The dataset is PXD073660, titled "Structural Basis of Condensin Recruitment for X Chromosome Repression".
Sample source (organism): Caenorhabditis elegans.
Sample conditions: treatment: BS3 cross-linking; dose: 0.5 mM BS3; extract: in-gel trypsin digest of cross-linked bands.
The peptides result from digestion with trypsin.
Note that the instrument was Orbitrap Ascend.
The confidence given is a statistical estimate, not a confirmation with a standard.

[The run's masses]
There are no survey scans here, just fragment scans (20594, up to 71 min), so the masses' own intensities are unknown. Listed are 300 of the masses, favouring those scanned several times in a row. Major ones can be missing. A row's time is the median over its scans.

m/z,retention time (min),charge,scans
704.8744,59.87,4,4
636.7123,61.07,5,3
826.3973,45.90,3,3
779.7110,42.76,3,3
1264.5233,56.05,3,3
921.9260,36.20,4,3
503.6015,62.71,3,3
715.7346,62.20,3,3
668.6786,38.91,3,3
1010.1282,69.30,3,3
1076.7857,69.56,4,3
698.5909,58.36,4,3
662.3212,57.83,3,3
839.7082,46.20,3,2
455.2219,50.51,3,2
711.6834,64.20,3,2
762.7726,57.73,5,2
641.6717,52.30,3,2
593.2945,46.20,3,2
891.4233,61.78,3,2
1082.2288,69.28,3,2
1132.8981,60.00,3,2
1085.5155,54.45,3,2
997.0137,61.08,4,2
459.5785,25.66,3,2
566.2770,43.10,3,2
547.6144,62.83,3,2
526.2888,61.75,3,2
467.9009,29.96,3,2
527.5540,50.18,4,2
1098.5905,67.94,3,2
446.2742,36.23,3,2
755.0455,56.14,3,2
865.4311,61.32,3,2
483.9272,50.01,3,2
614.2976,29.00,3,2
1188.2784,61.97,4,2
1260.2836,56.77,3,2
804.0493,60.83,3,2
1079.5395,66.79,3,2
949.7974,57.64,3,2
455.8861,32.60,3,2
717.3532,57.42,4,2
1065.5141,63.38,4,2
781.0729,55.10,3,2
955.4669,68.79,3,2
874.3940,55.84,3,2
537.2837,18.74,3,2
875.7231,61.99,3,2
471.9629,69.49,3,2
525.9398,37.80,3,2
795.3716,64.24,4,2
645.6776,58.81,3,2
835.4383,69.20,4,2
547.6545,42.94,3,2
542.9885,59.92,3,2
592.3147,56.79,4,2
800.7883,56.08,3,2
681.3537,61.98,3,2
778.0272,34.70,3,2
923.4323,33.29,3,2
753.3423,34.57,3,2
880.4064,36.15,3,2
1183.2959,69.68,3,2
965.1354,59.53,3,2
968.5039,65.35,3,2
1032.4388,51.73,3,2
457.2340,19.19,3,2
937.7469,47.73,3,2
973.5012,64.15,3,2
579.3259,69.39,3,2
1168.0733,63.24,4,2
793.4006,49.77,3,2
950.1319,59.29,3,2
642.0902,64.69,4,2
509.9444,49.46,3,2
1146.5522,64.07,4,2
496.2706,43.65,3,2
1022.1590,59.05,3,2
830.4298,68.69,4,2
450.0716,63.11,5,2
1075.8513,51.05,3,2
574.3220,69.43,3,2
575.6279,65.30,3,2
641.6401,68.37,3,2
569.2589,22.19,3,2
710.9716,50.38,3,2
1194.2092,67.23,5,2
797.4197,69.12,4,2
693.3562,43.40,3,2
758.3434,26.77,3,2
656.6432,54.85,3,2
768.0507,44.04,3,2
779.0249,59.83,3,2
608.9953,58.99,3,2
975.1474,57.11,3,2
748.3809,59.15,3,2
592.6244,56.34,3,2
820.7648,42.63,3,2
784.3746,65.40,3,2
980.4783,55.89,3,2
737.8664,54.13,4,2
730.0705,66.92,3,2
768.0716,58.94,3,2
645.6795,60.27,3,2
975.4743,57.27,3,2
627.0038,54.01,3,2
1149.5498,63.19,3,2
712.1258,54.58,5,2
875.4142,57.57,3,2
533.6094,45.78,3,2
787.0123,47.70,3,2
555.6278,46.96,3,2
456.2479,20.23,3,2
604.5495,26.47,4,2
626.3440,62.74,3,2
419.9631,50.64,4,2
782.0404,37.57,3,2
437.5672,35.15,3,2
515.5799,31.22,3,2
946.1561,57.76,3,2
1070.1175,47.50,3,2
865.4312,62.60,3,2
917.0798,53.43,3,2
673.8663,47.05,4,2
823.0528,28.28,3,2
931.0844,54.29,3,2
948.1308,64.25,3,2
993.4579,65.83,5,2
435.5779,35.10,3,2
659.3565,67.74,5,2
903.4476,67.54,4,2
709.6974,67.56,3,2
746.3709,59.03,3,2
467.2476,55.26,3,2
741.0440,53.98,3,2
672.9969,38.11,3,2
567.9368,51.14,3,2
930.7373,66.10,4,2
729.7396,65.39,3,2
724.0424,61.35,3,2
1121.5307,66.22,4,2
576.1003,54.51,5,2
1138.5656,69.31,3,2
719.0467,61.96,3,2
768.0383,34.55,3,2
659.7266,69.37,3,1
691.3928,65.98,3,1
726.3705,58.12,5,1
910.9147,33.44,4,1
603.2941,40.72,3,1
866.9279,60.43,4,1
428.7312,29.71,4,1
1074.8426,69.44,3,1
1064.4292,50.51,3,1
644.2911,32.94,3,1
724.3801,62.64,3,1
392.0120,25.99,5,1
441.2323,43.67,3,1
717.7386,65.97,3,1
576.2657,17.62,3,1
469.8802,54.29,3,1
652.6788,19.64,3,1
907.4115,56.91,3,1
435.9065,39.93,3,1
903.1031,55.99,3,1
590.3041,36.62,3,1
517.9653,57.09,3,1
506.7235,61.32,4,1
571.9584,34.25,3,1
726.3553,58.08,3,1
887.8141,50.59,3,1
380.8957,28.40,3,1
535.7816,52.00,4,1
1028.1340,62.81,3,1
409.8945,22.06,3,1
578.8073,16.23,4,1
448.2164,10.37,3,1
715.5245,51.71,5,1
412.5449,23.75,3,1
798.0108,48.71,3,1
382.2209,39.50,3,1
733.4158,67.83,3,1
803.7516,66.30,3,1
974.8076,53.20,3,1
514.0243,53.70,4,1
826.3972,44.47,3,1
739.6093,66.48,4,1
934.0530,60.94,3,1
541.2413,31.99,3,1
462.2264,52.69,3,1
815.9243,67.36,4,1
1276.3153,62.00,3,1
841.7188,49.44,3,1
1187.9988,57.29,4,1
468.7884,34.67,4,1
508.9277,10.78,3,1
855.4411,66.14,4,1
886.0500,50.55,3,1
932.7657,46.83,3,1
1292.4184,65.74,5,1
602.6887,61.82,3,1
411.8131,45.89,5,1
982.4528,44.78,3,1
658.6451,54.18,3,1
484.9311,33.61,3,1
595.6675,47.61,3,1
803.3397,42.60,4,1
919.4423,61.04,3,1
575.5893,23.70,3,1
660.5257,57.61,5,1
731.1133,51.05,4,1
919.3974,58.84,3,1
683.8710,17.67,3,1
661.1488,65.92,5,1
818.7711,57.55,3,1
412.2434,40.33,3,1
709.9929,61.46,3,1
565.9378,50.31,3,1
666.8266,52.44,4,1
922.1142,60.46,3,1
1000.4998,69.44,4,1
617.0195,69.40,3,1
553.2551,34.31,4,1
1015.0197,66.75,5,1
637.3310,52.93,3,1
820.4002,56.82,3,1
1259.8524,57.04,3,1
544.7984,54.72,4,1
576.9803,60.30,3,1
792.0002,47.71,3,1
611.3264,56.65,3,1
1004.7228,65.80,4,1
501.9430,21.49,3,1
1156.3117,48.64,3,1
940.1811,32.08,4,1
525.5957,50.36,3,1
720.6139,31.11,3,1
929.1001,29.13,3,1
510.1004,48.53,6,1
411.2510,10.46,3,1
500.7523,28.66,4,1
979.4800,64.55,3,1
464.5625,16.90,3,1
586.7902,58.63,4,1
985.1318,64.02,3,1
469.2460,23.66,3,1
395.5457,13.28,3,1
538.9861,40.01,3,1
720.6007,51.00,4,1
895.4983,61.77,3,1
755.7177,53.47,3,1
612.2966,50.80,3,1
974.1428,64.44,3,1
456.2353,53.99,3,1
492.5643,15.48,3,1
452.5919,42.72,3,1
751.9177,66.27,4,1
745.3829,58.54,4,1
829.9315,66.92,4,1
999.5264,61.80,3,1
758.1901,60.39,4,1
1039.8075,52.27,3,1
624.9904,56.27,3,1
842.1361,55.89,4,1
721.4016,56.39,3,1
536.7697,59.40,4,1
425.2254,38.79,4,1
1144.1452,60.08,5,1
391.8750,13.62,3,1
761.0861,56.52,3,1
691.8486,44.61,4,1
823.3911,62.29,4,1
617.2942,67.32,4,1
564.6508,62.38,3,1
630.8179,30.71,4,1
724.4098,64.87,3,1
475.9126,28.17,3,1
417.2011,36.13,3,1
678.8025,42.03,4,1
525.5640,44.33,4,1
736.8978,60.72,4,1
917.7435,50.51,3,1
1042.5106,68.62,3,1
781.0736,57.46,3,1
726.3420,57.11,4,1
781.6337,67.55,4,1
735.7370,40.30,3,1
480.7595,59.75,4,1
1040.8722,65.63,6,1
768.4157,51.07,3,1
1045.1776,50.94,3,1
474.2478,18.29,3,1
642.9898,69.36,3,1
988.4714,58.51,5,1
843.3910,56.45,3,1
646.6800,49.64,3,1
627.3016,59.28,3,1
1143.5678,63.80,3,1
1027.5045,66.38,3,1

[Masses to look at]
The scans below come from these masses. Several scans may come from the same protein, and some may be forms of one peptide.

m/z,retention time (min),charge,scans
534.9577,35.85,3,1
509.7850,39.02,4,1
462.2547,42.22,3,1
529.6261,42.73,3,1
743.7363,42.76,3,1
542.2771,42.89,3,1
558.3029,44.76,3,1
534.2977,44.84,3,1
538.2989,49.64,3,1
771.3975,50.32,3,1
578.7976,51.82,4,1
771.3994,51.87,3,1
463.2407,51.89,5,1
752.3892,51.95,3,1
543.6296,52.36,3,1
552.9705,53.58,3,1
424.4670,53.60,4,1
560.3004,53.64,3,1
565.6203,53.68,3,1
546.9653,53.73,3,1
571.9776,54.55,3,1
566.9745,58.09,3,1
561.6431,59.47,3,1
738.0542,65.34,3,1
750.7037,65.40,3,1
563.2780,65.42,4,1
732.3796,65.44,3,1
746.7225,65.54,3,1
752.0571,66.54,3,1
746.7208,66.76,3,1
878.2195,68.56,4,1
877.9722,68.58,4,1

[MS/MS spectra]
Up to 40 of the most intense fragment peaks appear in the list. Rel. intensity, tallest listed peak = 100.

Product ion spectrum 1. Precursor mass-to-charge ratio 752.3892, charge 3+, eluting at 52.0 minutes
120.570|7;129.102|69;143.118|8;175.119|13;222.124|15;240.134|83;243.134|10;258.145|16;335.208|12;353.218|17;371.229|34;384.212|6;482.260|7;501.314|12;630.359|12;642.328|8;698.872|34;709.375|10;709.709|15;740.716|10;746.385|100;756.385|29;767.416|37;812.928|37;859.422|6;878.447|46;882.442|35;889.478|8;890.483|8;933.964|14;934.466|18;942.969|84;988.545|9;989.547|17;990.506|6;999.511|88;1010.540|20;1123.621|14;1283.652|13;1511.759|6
Ions assigned: 175.119: y1, 501.314: y4, 630.359: y5, 767.416: y6, 384.212: y6^2, 882.442: y7, 1010.540: y8, 1123.621: y9, 1283.652: y10, 642.328: y10^2, 698.872: y11^2, 1511.759: y12, 756.385: y12^2, 812.928: y13^2, 878.447: y14^2, 942.969: y15^2, 999.511: y16^2, 709.375: y17^3, 258.145: b2, 371.229: b3, 859.422: b7, 933.964: y15-H2O^2, 990.506: y16-H2O^2, 240.134: b2-H2O, 120.570: b2-H2O^2, 353.218: b3-H2O, 482.260: b4-H2O, 746.385: precursor-H2O^3, 243.134: int. IE, 709.709: y17^3 isotope, 934.466: y15-H2O^2 isotope
Call: EKIEMLDLC[Carbamidomethyl]LKDHEVNIR
Confidence: 0.99
Source protein: Condensin complex subunit capg-1 (capg-1, G5EFJ4)

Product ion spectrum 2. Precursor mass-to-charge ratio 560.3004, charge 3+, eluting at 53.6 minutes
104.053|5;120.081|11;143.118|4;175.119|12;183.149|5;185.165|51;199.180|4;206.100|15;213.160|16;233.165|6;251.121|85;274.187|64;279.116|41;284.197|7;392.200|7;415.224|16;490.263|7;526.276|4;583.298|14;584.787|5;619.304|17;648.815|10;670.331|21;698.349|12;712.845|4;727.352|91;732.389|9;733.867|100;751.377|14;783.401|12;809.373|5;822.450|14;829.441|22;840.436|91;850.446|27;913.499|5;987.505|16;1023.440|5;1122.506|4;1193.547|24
Ions assigned: no ion series assigned
Call: none found

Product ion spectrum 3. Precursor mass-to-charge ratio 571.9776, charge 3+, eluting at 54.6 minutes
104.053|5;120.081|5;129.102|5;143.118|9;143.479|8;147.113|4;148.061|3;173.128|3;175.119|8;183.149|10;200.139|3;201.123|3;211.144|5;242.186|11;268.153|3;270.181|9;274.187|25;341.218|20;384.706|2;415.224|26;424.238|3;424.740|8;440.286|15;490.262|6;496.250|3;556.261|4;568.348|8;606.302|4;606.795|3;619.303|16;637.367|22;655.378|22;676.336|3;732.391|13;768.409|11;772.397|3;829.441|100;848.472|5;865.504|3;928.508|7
Ions assigned: 175.119: y1, 274.187: y2, 490.262: y4, 619.303: y5, 732.391: y6, 829.441: y7, 415.224: y7^2, 928.508: y8, 270.181: b2, 341.218: b3, 440.286: b4, 568.348: b5, 655.378: b6, 637.367: b6-H2O, 768.409: b7-H2O, 143.118: a1, 242.186: a2, 183.149: int. PL-CO, 211.144: int. PL, 556.261: int. PLETD, 104.053: imm(M)
Call: [Carbamidomethyl]-LVAVQSMVPLETDVR
Confidence: 0.75
Source protein: Condensin complex subunit capg-1 (capg-1, G5EFJ4), if the peptide is right

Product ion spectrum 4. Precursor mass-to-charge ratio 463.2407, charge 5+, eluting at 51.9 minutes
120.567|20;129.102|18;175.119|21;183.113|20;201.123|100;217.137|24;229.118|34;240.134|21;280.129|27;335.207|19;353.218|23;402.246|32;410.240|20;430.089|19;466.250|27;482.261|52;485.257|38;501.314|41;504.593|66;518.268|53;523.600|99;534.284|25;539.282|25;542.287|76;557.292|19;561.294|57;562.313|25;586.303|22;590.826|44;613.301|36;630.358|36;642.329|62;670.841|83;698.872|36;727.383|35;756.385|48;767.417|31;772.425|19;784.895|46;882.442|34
Relative to scan 1, this peptide measures about 57.02 Da heavier. Recurring here: that scan's y1, y4, y5, y6 and y7. Shifted by that mass, divided by the ion's charge: scan 1's y10^2 to 670.841, y11^2 to 727.383, y12^2 to 784.895.
Ions assigned: 175.119: y1, 402.246: y3, 501.314: y4, 630.358: y5, 767.417: y6, 882.442: y7, 534.284: y8^2, 590.826: y9^2, 670.841: y10^2, 727.383: y11^2, 485.257: y11^3, 784.895: y12^2, 523.600: y12^3, 561.294: y13^3, 240.134: b2-H2O, 353.218: b3-H2O, 482.261: b4-H2O, 613.301: b5-H2O, 201.123: int. LD-CO, 229.118: int. LD
Call: EKIEMLDLC[Carbamidomethyl]LK[Carbamidomethyl]DHEVNIR
Confidence: 0.65
Source protein: Condensin complex subunit capg-1 (capg-1, G5EFJ4), if the peptide is right

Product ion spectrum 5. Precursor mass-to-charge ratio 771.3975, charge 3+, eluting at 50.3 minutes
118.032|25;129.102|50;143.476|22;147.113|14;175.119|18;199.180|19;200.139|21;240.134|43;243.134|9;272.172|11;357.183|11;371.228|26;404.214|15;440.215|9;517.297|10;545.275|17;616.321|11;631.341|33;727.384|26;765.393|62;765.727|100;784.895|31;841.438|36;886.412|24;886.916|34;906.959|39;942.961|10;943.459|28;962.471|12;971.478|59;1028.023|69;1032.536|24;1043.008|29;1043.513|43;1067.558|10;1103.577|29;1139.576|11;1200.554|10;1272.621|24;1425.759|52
Ions assigned: 175.119: y1, 1067.558: y8, 727.384: y11^2, 784.895: y12^2, 841.438: y13^2, 906.959: y14^2, 971.478: y15^2, 1028.023: y16^2, 371.228: b3, 962.471: y15-H2O^2, 240.134: b2-H2O, 765.393: precursor-H2O^3, 765.727: precursor-NH3^3, 243.134: int. IE
Call: EKIEMLDLC[Carbamidomethyl]LKDH[Carbamidomethyl]EVNIR
Confidence: 0.15
Could also be: EKIEMLDLC[Carbamidomethyl]LK[Carbamidomethyl]DHEVNIR (prob. 0.10); EKIEMLDLC[Carbamidomethyl]LKDHE[Carbamidomethyl]VNIR (prob. 0.05); EKIEMLDLC[Carbamidomethyl]LKD[Carbamidomethyl]HEVNIR (prob. 0.05)
Source protein: Condensin complex subunit capg-1 (capg-1, G5EFJ4), if the peptide is right

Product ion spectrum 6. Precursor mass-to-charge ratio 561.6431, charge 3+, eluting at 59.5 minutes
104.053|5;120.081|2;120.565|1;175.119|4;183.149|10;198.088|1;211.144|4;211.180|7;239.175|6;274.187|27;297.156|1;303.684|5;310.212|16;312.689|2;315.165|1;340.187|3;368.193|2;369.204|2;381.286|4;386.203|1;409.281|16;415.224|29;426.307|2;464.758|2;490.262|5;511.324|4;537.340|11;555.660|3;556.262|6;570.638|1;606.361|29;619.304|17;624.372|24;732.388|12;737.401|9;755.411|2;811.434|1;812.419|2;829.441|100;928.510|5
Ions assigned: 175.119: y1, 274.187: y2, 490.262: y4, 619.304: y5, 732.388: y6, 829.441: y7, 415.224: y7^2, 928.510: y8, 464.758: y8^2, 239.175: b2, 310.212: b3, 409.281: b4, 537.340: b5, 624.372: b6, 755.411: b7, 811.434: y7-H2O, 812.419: y7-NH3, 606.361: b6-H2O, 737.401: b7-H2O, 211.180: a2, 381.286: a4, 183.149: int. PL-CO, 211.144: int. PL, 297.156: int. VQS-H2O, 315.165: int. VQS, 340.187: int. PLE, 386.203: int. AVQS, 556.262: int. PLETD, 104.053: imm(M)
Call: [Delta:H(2)C(2)]-LVAVQSMVPLETDVR
Confidence: 0.90
Source protein: Condensin complex subunit capg-1 (capg-1, G5EFJ4)

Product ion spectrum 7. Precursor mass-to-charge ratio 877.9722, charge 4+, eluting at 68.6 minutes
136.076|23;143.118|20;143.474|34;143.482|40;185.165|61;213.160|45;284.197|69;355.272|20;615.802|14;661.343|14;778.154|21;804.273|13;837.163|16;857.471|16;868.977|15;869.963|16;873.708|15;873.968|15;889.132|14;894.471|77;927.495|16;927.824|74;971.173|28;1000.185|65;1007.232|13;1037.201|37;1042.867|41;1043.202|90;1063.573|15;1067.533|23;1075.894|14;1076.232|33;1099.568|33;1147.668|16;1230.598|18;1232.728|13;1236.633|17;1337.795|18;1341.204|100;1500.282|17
Ions assigned: 661.343: y5, 1067.533: y8, 1230.598: y9, 615.802: y9^2, 1063.573: y17^2, 1341.204: y22^2, 894.471: y22^3, 927.495: y23^3, 971.173: y24^3, 1000.185: y25^3, 1042.867: y26^3, 1075.894: y27^3, 1099.568: y28^3, 213.160: b2, 284.197: b3, 185.165: a2, 873.708: precursor-NH3^4, 136.076: imm(Y), 1043.202: y26^3 isotope, 1076.232: y27^3 isotope
Call: LVAVQSMVPLETDVRLLSDIVYYDKC[Carbamidomethyl]LNVR
Confidence: 0.90
Source protein: Condensin complex subunit capg-1 (capg-1, G5EFJ4)

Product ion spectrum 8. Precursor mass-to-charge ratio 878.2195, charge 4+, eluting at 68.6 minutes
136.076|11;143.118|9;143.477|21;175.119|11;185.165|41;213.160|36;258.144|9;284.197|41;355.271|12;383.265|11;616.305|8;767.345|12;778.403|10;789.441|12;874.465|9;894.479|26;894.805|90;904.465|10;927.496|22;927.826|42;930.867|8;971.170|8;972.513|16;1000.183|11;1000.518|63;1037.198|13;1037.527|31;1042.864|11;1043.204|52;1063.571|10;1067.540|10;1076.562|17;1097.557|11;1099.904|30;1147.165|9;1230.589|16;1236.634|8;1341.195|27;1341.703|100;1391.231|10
Ions assigned: 175.119: y1, 789.441: y6, 904.465: y7, 1067.540: y8, 1230.589: y9, 1063.571: y17^2, 1341.195: y22^2, 894.479: y22^3, 927.496: y23^3, 971.170: y24^3, 1000.183: y25^3, 1042.864: y26^3, 213.160: b2, 284.197: b3, 383.265: b4, 185.165: a2, 355.271: a4, 136.076: imm(Y), 927.826: y23^3 isotope, 1000.518: y25^3 isotope, 1043.204: y26^3 isotope, 1341.703: y22^2 isotope
Call: LVAVQSMVPLETDVRLLSDIVYYDKC[Carbamidomethyl]LNVR via the M+1 peak
Confidence: 0.90
Source protein: Condensin complex subunit capg-1 (capg-1, G5EFJ4)

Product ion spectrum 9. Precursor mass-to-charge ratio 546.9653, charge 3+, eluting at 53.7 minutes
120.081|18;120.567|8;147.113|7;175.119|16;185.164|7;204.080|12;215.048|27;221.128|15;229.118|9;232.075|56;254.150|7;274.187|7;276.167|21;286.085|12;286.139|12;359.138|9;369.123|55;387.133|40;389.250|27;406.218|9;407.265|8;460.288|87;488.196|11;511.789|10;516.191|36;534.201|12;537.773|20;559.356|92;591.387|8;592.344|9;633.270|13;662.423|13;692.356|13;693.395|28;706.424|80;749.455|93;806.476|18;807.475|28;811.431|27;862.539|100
Ions assigned: no ion series assigned
Call: unknown

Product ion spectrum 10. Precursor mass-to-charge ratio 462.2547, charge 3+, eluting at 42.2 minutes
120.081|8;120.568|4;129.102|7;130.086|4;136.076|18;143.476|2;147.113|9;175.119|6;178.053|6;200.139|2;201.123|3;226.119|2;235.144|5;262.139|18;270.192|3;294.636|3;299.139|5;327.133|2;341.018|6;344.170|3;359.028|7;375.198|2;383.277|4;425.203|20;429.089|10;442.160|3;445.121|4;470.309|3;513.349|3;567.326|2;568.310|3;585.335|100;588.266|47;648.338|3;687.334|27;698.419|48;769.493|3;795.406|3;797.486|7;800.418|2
Ions assigned: 147.113: y1, 262.139: y2, 425.203: y3, 588.266: y4, 294.636: y4^2, 687.334: y5, 344.170: y5^2, 800.418: y6, 270.192: b2, 383.277: b3, 470.309: b4, 585.335: b5, 698.419: b6, 797.486: b7, 129.102: y1-H2O, 130.086: y1-NH3, 567.326: b5-H2O, 568.310: b5-NH3, 769.493: a7, 201.123: int. LS, 299.139: int. YY-CO, 327.133: int. YY, 442.160: int. YYD, 136.076: imm(Y)
Call: RLLSDIVYYDK
Confidence: 0.99
Source protein: Condensin complex subunit capg-1 (capg-1, G5EFJ4)

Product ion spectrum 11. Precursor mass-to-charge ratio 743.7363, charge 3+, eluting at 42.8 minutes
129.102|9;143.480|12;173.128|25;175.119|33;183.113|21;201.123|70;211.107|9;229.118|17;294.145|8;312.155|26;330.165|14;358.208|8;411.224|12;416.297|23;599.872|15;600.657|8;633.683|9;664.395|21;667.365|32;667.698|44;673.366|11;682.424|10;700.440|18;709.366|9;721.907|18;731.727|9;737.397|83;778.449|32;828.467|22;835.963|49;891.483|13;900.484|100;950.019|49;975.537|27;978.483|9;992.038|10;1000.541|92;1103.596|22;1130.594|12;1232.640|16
Ions assigned: 358.208: y3, 828.467: y7, 975.537: y8, 1103.596: y9, 1232.640: y10, 673.366: y11^2, 129.102: y1-H2O
Call: C[Carbamidomethyl]LNVRVAALEQFSNLRPNK
Confidence: 0.90
Source protein: Condensin complex subunit capg-1 (capg-1, G5EFJ4)

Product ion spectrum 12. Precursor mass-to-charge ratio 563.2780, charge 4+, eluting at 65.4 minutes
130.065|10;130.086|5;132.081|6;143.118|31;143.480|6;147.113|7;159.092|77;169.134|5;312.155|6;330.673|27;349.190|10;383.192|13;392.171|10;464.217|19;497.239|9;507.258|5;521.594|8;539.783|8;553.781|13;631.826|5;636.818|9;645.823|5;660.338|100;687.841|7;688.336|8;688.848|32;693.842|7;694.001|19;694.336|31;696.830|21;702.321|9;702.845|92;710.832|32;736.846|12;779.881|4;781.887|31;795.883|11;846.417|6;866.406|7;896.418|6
Ions assigned: 147.113: y1, 349.190: y3, 464.217: y4, 660.338: y6, 330.673: y6^2, 846.417: y7, 896.418: b8, 130.086: y1-NH3, 143.118: a2, 312.155: int. PVD, 383.192: int. PVDA, 159.092: imm(W)
Call: GLGFLQEIPIPSNWPVDAMK + a calcium ion in place of two protons (+37.947 Da) (site open)
Confidence: 0.40
Source protein: Condensin complex subunit capg-1 (capg-1, G5EFJ4), if the peptide is right

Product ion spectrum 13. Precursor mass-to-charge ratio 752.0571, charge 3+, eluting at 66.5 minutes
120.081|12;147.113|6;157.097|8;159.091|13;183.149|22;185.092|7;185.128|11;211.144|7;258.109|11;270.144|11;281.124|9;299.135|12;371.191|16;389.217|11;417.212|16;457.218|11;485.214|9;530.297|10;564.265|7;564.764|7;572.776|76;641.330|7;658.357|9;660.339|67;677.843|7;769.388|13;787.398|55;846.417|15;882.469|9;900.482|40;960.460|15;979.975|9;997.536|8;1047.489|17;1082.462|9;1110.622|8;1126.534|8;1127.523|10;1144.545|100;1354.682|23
Ions assigned: 147.113: y1, 660.339: y6, 846.417: y7, 960.460: y8, 1047.489: y9, 1144.545: y10, 572.776: y10^2, 1354.682: y12, 677.843: y12^2, 270.144: b3, 417.212: b4, 530.297: b5, 658.357: b6, 787.398: b7, 900.482: b8, 997.536: b9, 1110.622: b10, 1126.534: y10-H2O, 1127.523: y10-NH3, 564.265: y10-NH3^2, 641.330: b6-NH3, 769.388: b7-H2O, 882.469: b8-H2O, 185.128: a2, 389.217: a4, 157.097: int. PS-CO, 183.149: int. IP-CO, 185.092: int. PS, 211.144: int. IP, 258.109: int. QE, 281.124: int. PSN-H2O, 299.135: int. PSN, 371.191: int. LQE, 485.214: int. PSNW, 120.081: imm(F), 159.091: imm(W), 564.764: y10-NH3^2 isotope
Call: [Acetyl]-GLGFLQEIPIPSNWPVDAMK
Confidence: 0.80
Source protein: Condensin complex subunit capg-1 (capg-1, G5EFJ4), if the peptide is right

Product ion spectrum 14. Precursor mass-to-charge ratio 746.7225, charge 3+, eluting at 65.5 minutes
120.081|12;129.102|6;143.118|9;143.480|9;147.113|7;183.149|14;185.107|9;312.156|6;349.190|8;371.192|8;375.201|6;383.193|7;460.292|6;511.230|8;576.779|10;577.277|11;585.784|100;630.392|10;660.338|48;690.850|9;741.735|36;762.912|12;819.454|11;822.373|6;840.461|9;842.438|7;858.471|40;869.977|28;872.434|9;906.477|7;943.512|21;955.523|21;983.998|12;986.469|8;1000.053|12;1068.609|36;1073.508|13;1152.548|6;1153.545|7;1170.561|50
Ions assigned: no ion series assigned
Call: unassigned

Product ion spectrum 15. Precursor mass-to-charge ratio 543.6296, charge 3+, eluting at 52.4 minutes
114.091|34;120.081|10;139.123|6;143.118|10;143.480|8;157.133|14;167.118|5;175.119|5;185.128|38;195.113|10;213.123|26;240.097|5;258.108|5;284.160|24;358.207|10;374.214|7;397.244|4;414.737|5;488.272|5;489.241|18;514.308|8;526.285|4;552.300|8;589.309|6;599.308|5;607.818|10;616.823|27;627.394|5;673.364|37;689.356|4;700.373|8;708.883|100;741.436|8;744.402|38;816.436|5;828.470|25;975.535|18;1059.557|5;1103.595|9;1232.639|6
Against scan 11, this peptide measures about 600.32 Da lighter. Recurring here: that scan's y3, y7, y8, y9, y10 and y11^2.
Ions assigned: 358.207: y3, 514.308: y4, 627.394: y5, 741.436: y6, 828.470: y7, 414.737: y7^2, 975.535: y8, 488.272: y8^2, 1103.595: y9, 552.300: y9^2, 1232.639: y10, 616.823: y10^2, 673.364: y11^2, 708.883: y12^2, 744.402: y13^2, 213.123: b2, 284.160: b3, 397.244: b4, 526.285: b5, 607.818: y10-H2O^2, 700.373: y12-NH3^2, 195.113: b2-H2O, 114.091: a1, 185.128: a2, 240.097: int. EQ-H2O, 258.108: int. EQ, 120.081: imm(F)
Call: [Acetyl]-VAALEQFSNLRPNK
Confidence: 0.80
Source protein: Condensin complex subunit capg-1 (capg-1, G5EFJ4), if the peptide is right

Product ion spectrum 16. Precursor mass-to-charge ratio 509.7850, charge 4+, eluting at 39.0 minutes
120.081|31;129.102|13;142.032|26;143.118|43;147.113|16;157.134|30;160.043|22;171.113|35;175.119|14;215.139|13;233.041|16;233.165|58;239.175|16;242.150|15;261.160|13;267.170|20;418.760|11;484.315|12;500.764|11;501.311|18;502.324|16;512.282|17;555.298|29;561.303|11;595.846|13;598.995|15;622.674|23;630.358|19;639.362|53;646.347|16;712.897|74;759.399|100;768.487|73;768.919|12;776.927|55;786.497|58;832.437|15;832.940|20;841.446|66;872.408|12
Ions assigned: 175.119: y1, 595.846: y9^2, 639.362: y10^2, 712.897: y11^2, 776.927: y12^2, 841.446: y13^2, 561.303: y13^3, 598.995: y14^3, 622.674: y15^3, 646.347: y16^3, 171.113: b2, 242.150: b3, 759.399: b7, 630.358: y10-H2O^2, 832.437: y13-H2O^2, 832.940: y13-NH3^2, 143.118: a2, 120.081: imm(F)
Call: VAALEQFSNLRPNKH[Carbamidomethyl]VR
Confidence: 0.35
Could also be: VAALEQFSNLRPNK[Carbamidomethyl]HVR (prob. 0.35)
Source protein: Condensin complex subunit capg-1 (capg-1, G5EFJ4), if the peptide is right

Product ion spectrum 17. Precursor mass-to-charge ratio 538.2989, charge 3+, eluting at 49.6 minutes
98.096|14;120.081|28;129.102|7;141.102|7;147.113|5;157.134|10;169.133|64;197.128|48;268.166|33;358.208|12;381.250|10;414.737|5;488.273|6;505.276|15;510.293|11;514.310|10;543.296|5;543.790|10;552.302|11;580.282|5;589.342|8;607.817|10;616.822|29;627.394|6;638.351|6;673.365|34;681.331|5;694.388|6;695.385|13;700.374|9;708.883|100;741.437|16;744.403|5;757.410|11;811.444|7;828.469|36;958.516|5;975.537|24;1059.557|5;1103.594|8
Relative to scan 11, this peptide measures about 616.31 Da lighter. Shared peaks include that scan's y3, y7, y8, y9 and y11^2.
Ions assigned: 147.113: y1, 358.208: y3, 514.310: y4, 627.394: y5, 741.437: y6, 828.469: y7, 414.737: y7^2, 975.537: y8, 488.273: y8^2, 1103.594: y9, 552.302: y9^2, 616.822: y10^2, 673.365: y11^2, 708.883: y12^2, 744.403: y13^2, 197.128: b2, 268.166: b3, 381.250: b4, 510.293: b5, 638.351: b6, 129.102: y1-H2O, 811.444: y7-NH3, 958.516: y8-NH3, 543.296: y9-H2O^2, 543.790: y9-NH3^2, 607.817: y10-H2O^2, 700.374: y12-NH3^2, 98.096: a1, 169.133: a2, 120.081: imm(F)
Call: [Delta:H(2)C(2)]-VAALEQFSNLRPNK
Confidence: 0.85
Source protein: Condensin complex subunit capg-1 (capg-1, G5EFJ4)

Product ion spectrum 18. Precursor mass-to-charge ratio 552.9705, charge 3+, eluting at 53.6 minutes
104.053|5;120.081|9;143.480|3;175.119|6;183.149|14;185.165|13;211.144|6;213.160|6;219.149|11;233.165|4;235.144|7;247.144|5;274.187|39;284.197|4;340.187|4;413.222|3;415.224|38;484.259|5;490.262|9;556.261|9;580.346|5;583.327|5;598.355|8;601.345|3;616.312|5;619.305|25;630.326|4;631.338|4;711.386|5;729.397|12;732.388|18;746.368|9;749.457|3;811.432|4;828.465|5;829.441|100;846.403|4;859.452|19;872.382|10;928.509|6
Compared with scan 6, the neutral mass is about 26.02 Da lighter. Shared peaks include scan 6's y1, y2, y4, y5, y6, y7, y7^2 and y8. Shifted by that mass: that scan's b2 to 213.160, b3 to 284.197, b6 to 598.355, b7 to 729.397.
Ions assigned: 175.119: y1, 274.187: y2, 490.262: y4, 619.305: y5, 732.388: y6, 829.441: y7, 415.224: y7^2, 928.509: y8, 213.160: b2, 284.197: b3, 598.355: b6, 729.397: b7, 828.465: b8, 580.346: b6-H2O, 711.386: b7-H2O, 811.432: b8-NH3, 185.165: a2, 183.149: int. PL-CO, 211.144: int. PL, 340.187: int. PLE, 556.261: int. PLETD, 104.053: imm(M)
Call: LVAVQSMVPLETDVR
Confidence: 0.99
Source protein: Condensin complex subunit capg-1 (capg-1, G5EFJ4)

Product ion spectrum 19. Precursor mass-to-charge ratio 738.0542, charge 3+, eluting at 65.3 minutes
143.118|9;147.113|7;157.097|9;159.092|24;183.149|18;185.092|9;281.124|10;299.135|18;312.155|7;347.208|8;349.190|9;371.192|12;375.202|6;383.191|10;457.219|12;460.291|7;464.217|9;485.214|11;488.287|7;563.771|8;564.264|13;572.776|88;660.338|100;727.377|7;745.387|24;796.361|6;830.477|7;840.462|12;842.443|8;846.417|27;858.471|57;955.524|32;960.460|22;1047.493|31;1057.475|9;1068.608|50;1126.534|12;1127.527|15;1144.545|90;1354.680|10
Ions assigned: 147.113: y1, 349.190: y3, 464.217: y4, 660.338: y6, 846.417: y7, 960.460: y8, 1047.493: y9, 1144.545: y10, 572.776: y10^2, 1354.680: y12, 375.202: b4, 488.287: b5, 745.387: b7, 858.471: b8, 955.524: b9, 1068.608: b10, 1126.534: y10-H2O, 1127.527: y10-NH3, 563.771: y10-H2O^2, 564.264: y10-NH3^2, 727.377: b7-H2O, 840.462: b8-H2O, 143.118: a2, 347.208: a4, 460.291: a5, 830.477: a8, 157.097: int. PS-CO, 185.092: int. PS, 281.124: int. PSN-H2O, 299.135: int. PSN, 312.155: int. PVD, 371.192: int. LQE, 383.191: int. PVDA, 485.214: int. PSNW, 159.092: imm(W)
Call: GLGFLQEIPIPSNWPVDAMK
Confidence: 0.99
Source protein: Condensin complex subunit capg-1 (capg-1, G5EFJ4)

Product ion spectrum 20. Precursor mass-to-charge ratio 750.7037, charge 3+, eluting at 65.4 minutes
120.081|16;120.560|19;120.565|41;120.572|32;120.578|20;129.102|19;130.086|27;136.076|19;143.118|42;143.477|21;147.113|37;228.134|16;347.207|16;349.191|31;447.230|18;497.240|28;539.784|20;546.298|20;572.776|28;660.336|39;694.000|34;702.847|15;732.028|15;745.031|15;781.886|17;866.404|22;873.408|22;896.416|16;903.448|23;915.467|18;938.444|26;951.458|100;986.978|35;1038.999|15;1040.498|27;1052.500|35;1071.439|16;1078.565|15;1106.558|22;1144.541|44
Ions assigned: 147.113: y1, 349.191: y3, 660.336: y6, 1144.541: y10, 572.776: y10^2, 938.444: y16^2, 1040.498: y18^2, 694.000: y18^3, 228.134: b3, 896.416: b8, 1106.558: b10, 129.102: y1-H2O, 130.086: y1-NH3, 143.118: a2, 1078.565: a10, 745.031: precursor-NH3^3, 120.081: imm(F)
Call: GLGFLQEIPIPSNWPVDAMK, carrying a calcium ion in place of two protons (+37.947 Da) at an undetermined site
Confidence: 0.40
Source protein: Condensin complex subunit capg-1 (capg-1, G5EFJ4), if the peptide is right

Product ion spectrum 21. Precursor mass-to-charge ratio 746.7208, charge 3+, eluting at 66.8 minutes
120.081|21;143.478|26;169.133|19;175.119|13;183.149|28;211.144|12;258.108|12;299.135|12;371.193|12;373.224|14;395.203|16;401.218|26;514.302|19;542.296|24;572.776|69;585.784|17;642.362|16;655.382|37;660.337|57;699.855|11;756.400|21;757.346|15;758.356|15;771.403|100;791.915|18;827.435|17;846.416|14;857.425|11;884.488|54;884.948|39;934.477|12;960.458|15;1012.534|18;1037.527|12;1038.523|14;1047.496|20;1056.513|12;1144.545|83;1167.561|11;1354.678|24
Against scan 19, the neutral mass is about 26.00 Da heavier. The peaks in common include that scan's y6, y7, y8, y9, y10, y10^2 and y12. Moved by the same mass: that scan's b7 to 771.403, b8 to 884.488.
Ions assigned: 660.337: y6, 846.416: y7, 960.458: y8, 1047.496: y9, 1144.545: y10, 572.776: y10^2, 1354.678: y12, 401.218: b4, 514.302: b5, 642.362: b6, 771.403: b7, 884.488: b8, 169.133: a2, 373.224: a4, 183.149: int. IP-CO, 211.144: int. IP, 258.108: int. QE, 299.135: int. PSN, 371.193: int. LQE, 120.081: imm(F)
Call: [Delta:H(2)C(2)]-GLGFLQEIPIPSNWPVDAMK
Confidence: 0.80
Source protein: Condensin complex subunit capg-1 (capg-1, G5EFJ4), if the peptide is right

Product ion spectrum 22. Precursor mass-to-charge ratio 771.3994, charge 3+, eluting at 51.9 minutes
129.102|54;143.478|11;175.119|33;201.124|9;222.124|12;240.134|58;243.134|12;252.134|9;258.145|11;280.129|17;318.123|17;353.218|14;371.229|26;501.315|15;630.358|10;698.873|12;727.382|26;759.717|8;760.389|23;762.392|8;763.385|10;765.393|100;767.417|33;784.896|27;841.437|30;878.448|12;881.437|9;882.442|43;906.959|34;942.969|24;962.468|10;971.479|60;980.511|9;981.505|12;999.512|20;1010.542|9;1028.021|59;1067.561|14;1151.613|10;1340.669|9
Compared with scan 1, the neutral mass is about 57.03 Da heavier. Recurring here: scan 1's b2, b3, y1, y4, y5, y6 and y7. Shifted by that mass, divided by the ion's charge: scan 1's y8 to 1067.561, y10 to 1340.669, y11^2 to 727.382, y12^2 to 784.896, y13^2 to 841.437.
Ions assigned: 175.119: y1, 501.315: y4, 630.358: y5, 767.417: y6, 882.442: y7, 1067.561: y8, 1340.669: y10, 727.382: y11^2, 784.896: y12^2, 841.437: y13^2, 906.959: y14^2, 971.479: y15^2, 1028.021: y16^2, 258.145: b2, 371.229: b3, 962.468: y15-H2O^2, 240.134: b2-H2O, 353.218: b3-H2O, 765.393: precursor-H2O^3, 243.134: int. IE
Call: EKIEMLDLC[Carbamidomethyl]LK[Carbamidomethyl]DHEVNIR
Confidence: 0.75
Source protein: Condensin complex subunit capg-1 (capg-1, G5EFJ4), if the peptide is right

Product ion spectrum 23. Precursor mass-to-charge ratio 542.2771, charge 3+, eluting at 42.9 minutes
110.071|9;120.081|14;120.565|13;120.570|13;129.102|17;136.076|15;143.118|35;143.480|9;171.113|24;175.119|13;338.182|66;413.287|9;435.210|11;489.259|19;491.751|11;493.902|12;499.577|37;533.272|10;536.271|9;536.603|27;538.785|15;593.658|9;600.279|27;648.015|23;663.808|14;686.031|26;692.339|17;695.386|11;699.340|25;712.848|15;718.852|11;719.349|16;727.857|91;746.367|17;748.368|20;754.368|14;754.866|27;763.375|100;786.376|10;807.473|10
Ions assigned: no ion series assigned
Call: no peptide assigned

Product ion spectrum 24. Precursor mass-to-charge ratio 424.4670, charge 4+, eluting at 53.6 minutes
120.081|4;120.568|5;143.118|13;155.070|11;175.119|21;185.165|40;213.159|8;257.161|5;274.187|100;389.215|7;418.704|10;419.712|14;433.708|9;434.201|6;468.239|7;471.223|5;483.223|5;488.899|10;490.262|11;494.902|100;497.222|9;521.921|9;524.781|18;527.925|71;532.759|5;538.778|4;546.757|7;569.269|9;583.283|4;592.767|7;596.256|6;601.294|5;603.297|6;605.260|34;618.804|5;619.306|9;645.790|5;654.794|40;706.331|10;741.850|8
Compared with scan 18, this peptide measures about 37.95 Da heavier. The peaks in common include scan 18's b2, y1, y2 and y4. Moved by the same mass, divided by the ion's charge: that scan's y7^2 to 434.201.
Ions assigned: 175.119: y1, 274.187: y2, 389.215: y3, 490.262: y4, 434.201: y7^2, 592.767: y10^2, 706.331: y12^2, 741.850: y13^2, 213.159: b2, 257.161: y2-NH3, 185.165: a2
Call: LVAVQSMVPLETDVR, carrying a calcium ion in place of two protons (+37.947 Da) at an undetermined site
Confidence: 0.90
Source protein: Condensin complex subunit capg-1 (capg-1, G5EFJ4)

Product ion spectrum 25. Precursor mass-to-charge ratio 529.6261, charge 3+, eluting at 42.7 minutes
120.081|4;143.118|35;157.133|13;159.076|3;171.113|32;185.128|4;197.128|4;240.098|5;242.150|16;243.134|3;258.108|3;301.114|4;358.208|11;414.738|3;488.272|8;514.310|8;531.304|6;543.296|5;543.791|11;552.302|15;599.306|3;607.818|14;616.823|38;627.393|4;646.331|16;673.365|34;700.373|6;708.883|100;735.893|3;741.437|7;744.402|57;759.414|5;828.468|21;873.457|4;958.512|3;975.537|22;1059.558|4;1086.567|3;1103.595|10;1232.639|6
Compared with scan 17, this peptide measures about 26.02 Da lighter. The peaks in common include that scan's y8, y8^2, y9, y9^2, y10^2, y11^2, y12^2 and y13^2. Shifted by that mass: scan 17's b2 to 171.113, b3 to 242.150.
Ions assigned: 358.208: y3, 514.310: y4, 627.393: y5, 741.437: y6, 828.468: y7, 414.738: y7^2, 975.537: y8, 488.272: y8^2, 1103.595: y9, 552.302: y9^2, 1232.639: y10, 616.823: y10^2, 673.365: y11^2, 708.883: y12^2, 744.402: y13^2, 171.113: b2, 242.150: b3, 958.512: y8-NH3, 1086.567: y9-NH3, 543.296: y9-H2O^2, 543.791: y9-NH3^2, 607.818: y10-H2O^2, 700.373: y12-NH3^2, 735.893: y13-NH3^2, 143.118: a2, 157.133: int. AL-CO, 185.128: int. AL, 240.098: int. EQ-H2O, 243.134: int. LE, 258.108: int. EQ, 120.081: imm(F)
Call: VAALEQFSNLRPNK
Confidence: 0.99
Source protein: Condensin complex subunit capg-1 (capg-1, G5EFJ4)

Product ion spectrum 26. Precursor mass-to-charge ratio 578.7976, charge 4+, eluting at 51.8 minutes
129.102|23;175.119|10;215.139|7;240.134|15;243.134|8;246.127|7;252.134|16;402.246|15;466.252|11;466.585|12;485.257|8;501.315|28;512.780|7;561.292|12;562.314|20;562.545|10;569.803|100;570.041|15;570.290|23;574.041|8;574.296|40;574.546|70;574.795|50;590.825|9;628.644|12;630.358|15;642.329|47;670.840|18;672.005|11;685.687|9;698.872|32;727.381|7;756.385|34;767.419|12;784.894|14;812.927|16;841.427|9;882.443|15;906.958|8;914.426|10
Ions assigned: 175.119: y1, 402.246: y3, 501.315: y4, 630.358: y5, 767.419: y6, 882.443: y7, 562.314: y9^2, 642.329: y10^2, 698.872: y11^2, 466.252: y11^3, 756.385: y12^2, 812.927: y13^2, 906.958: y14^2, 685.687: y16^3, 240.134: b2-H2O, 574.296: precursor-H2O^4, 574.546: precursor-NH3^4, 215.139: int. IE-CO, 243.134: int. IE, 466.585: y11^3 isotope, 574.795: precursor-NH3^4 isotope
Call: EKIEM[Carbamidomethyl]LDLC[Carbamidomethyl]LKDHEVNIR
Confidence: 0.40
Could also be: EKIEMLD[Carbamidomethyl]LC[Carbamidomethyl]LKDHEVNIR (prob. 0.10); EKIE[Carbamidomethyl]MLDLC[Carbamidomethyl]LKDHEVNIR (prob. 0.10); EKIEMLDLC[Carbamidomethyl]LK[Carbamidomethyl]DHEVNIR (prob. 0.05)
Source protein: Condensin complex subunit capg-1 (capg-1, G5EFJ4), if the peptide is right

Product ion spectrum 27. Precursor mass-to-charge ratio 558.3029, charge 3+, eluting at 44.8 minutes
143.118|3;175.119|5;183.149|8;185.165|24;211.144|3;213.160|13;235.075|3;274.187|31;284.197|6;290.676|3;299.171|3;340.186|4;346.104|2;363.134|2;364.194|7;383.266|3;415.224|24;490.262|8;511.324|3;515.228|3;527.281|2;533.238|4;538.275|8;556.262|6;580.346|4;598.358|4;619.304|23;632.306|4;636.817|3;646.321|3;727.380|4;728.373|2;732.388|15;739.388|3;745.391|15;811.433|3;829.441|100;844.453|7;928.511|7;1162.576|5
Compared with scan 18, this peptide measures about 16.00 Da heavier. Recurring here: that scan's y1, y2, y4, y5, y6, y7, y7^2 and y8. Shifted by that mass: that scan's b7 to 745.391, b8 to 844.453.
Ions assigned: 175.119: y1, 274.187: y2, 490.262: y4, 619.304: y5, 732.388: y6, 829.441: y7, 415.224: y7^2, 928.511: y8, 538.275: y9^2, 1162.576: y10, 213.160: b2, 284.197: b3, 383.266: b4, 511.324: b5, 598.358: b6, 745.391: b7, 844.453: b8, 811.433: y7-H2O, 636.817: y11-H2O^2, 580.346: b6-H2O, 727.380: b7-H2O, 185.165: a2, 183.149: int. PL-CO, 211.144: int. PL, 235.075: int. SM[Oxidation], 299.171: int. AVQ, 340.186: int. PLE, 363.134: int. QSM[Oxidation], 556.262: int. PLETD
Call: LVAVQSM[Oxidation]VPLETDVR
Confidence: 0.99
Source protein: Condensin complex subunit capg-1 (capg-1, G5EFJ4)

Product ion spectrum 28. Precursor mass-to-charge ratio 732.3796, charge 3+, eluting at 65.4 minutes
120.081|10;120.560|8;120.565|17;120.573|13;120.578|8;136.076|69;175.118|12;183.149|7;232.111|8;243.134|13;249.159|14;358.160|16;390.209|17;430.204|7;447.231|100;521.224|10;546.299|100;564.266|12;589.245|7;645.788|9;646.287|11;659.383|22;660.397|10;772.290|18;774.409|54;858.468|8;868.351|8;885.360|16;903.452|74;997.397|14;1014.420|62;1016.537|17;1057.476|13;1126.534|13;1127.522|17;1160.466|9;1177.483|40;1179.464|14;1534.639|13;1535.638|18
Ions assigned: no ion series assigned
Call: none found

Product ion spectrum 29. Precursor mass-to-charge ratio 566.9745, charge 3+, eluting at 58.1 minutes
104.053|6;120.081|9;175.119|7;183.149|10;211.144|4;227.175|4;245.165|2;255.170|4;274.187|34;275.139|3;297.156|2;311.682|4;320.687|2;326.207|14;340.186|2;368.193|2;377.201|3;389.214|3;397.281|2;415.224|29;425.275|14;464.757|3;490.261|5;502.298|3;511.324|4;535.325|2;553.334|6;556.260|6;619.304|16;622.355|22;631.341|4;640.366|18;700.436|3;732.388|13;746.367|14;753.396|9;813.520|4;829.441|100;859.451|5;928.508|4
Compared with scan 18, the neutral mass is about 42.01 Da heavier. Shared peaks include scan 18's y1, y2, y4, y5, y6, y7, y7^2 and y8. Moved by the same mass: that scan's b2 to 255.170, b3 to 326.207, b6 to 640.366.
Ions assigned: 175.119: y1, 274.187: y2, 389.214: y3, 490.261: y4, 619.304: y5, 732.388: y6, 829.441: y7, 415.224: y7^2, 928.508: y8, 464.757: y8^2, 255.170: b2, 326.207: b3, 425.275: b4, 553.334: b5, 640.366: b6, 535.325: b5-H2O, 622.355: b6-H2O, 753.396: b7-H2O, 227.175: a2, 397.281: a4, 183.149: int. PL-CO, 211.144: int. PL, 340.186: int. PLE, 556.260: int. PLETD, 104.053: imm(M)
Call: [Acetyl]-LVAVQSMVPLETDVR
Confidence: 0.90
Source protein: Condensin complex subunit capg-1 (capg-1, G5EFJ4)

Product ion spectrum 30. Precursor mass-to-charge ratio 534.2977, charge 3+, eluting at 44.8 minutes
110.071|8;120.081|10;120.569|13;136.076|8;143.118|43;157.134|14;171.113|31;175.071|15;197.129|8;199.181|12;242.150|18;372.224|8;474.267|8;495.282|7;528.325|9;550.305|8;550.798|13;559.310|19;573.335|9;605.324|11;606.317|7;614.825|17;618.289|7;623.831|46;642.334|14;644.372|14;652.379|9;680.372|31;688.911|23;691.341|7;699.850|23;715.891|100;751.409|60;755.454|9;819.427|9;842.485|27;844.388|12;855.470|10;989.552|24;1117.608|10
Compared with scan 25, the neutral mass is about 14.01 Da heavier. The peaks in common include that scan's b2 and b3. Moved by the same mass: scan 25's y3 to 372.224, y4 to 528.325, y6 to 755.454, y7 to 842.485, y8 to 989.552.
Ions assigned: 372.224: y3, 528.325: y4, 755.454: y6, 842.485: y7, 989.552: y8, 495.282: y8^2, 1117.608: y9, 559.310: y9^2, 623.831: y10^2, 680.372: y11^2, 715.891: y12^2, 751.409: y13^2, 171.113: b2, 242.150: b3, 550.305: y9-H2O^2, 550.798: y9-NH3^2, 614.825: y10-H2O^2, 143.118: a2, 120.081: imm(F)
Call: VAALEQFSNLRPNK[Methyl]
Confidence: 0.85
Source protein: Condensin complex subunit capg-1 (capg-1, G5EFJ4)

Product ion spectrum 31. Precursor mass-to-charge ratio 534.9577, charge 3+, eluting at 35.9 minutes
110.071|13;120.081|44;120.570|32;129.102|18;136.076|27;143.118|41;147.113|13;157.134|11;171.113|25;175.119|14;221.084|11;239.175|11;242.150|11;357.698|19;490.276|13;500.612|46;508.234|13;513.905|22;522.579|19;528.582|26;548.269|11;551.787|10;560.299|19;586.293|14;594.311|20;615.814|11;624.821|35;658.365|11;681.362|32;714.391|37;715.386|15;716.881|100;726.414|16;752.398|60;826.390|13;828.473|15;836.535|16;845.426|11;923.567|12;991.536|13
Ions assigned: 147.113: y1, 991.536: y8, 560.299: y9^2, 624.821: y10^2, 681.362: y11^2, 716.881: y12^2, 752.398: y13^2, 171.113: b2, 242.150: b3, 129.102: y1-H2O, 551.787: y9-NH3^2, 615.814: y10-H2O^2, 143.118: a2, 120.081: imm(F)
Call: VAALEQFSNLRP[Oxidation]NK
Confidence: 0.45
Source protein: Condensin complex subunit capg-1 (capg-1, G5EFJ4), if the peptide is right

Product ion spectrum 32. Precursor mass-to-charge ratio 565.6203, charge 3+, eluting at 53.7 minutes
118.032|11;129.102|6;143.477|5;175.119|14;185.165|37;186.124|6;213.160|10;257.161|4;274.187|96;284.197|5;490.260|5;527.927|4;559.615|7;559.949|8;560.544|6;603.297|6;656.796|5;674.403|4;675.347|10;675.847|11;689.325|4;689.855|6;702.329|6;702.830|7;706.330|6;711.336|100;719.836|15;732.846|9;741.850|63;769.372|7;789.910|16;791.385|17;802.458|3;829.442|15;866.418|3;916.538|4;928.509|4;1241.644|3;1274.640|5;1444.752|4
Same neutral mass and time as scan 24, whose b2, y2, y4, y12^2 and y13^2 are here too. So this is probably the same peptide, although on its own this scan gives no match.
Ions assigned: no ion series assigned
Call: none found

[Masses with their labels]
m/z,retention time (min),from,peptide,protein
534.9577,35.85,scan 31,VAALEQFSNLRP[Oxidation]NK (only a guess),"capg-1, if the peptide is right"
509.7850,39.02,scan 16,VAALEQFSNLRPNKH[Carbamidomethyl]VR (only a guess),"capg-1, if the peptide is right"
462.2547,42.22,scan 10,RLLSDIVYYDK,capg-1
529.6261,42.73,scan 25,VAALEQFSNLRPNK,capg-1
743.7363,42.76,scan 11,C[Carbamidomethyl]LNVRVAALEQFSNLRPNK,capg-1
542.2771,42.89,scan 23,unknown,-
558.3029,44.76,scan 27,LVAVQSM[Oxidation]VPLETDVR,capg-1
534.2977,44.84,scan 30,VAALEQFSNLRPNK[Methyl],capg-1
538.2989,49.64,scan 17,[Delta:H(2)C(2)]-VAALEQFSNLRPNK,capg-1
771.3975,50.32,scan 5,EKIEMLDLC[Carbamidomethyl]LKDH[Carbamidomethyl]EVNIR (only a guess),"capg-1, if the peptide is right"
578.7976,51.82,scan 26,EKIEM[Carbamidomethyl]LDLC[Carbamidomethyl]LKDHEVNIR (only a guess),"capg-1, if the peptide is right"
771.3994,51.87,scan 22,EKIEMLDLC[Carbamidomethyl]LK[Carbamidomethyl]DHEVNIR (uncertain),"capg-1, if the peptide is right"
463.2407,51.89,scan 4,EKIEMLDLC[Carbamidomethyl]LK[Carbamidomethyl]DHEVNIR (uncertain),"capg-1, if the peptide is right"
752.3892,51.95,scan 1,EKIEMLDLC[Carbamidomethyl]LKDHEVNIR,capg-1
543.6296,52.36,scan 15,[Acetyl]-VAALEQFSNLRPNK (uncertain),"capg-1, if the peptide is right"
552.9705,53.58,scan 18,LVAVQSMVPLETDVR,capg-1
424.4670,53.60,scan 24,"LVAVQSMVPLETDVR plus a calcium ion in place of two protons (+37.947 Da), site not determined",capg-1
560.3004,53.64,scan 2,unknown,-
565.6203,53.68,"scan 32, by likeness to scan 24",LVAVQSMVPLETDVR + a calcium ion in place of two protons (+37.947 Da) (site open),capg-1
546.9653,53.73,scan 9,unknown,-
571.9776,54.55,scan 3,[Carbamidomethyl]-LVAVQSMVPLETDVR (uncertain),"capg-1, if the peptide is right"
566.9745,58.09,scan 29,[Acetyl]-LVAVQSMVPLETDVR,capg-1
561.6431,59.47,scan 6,[Delta:H(2)C(2)]-LVAVQSMVPLETDVR,capg-1
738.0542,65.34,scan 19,GLGFLQEIPIPSNWPVDAMK,capg-1
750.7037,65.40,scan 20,"GLGFLQEIPIPSNWPVDAMK, carrying a calcium ion in place of two protons (+37.947 Da) at an undetermined site (only a guess)","capg-1, if the peptide is right"
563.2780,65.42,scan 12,GLGFLQEIPIPSNWPVDAMK with a calcium ion in place of two protons (+37.947 Da) (unlocalised) (only a guess),"capg-1, if the peptide is right"
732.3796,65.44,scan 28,unknown,-
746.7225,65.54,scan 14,unknown,-
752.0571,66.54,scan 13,[Acetyl]-GLGFLQEIPIPSNWPVDAMK (uncertain),"capg-1, if the peptide is right"
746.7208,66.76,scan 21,[Delta:H(2)C(2)]-GLGFLQEIPIPSNWPVDAMK (uncertain),"capg-1, if the peptide is right"
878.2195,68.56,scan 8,LVAVQSMVPLETDVRLLSDIVYYDKC[Carbamidomethyl]LNVR via the M+1 peak,capg-1
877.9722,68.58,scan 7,LVAVQSMVPLETDVRLLSDIVYYDKC[Carbamidomethyl]LNVR,capg-1

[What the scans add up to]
- Scans 1, 6, 7, 8, 10, 11, 17, 18, 19, 24, 25, 27, 29 and 30: 7 peptides of Condensin complex subunit capg-1 (capg-1, G5EFJ4). These scans cover residues 253-272, 292-335 and 339-356 of its 1153 residues. Scans 3, 4, 5, 12, 13, 15, 16, 20, 21, 22, 26 and 31 may belong here too.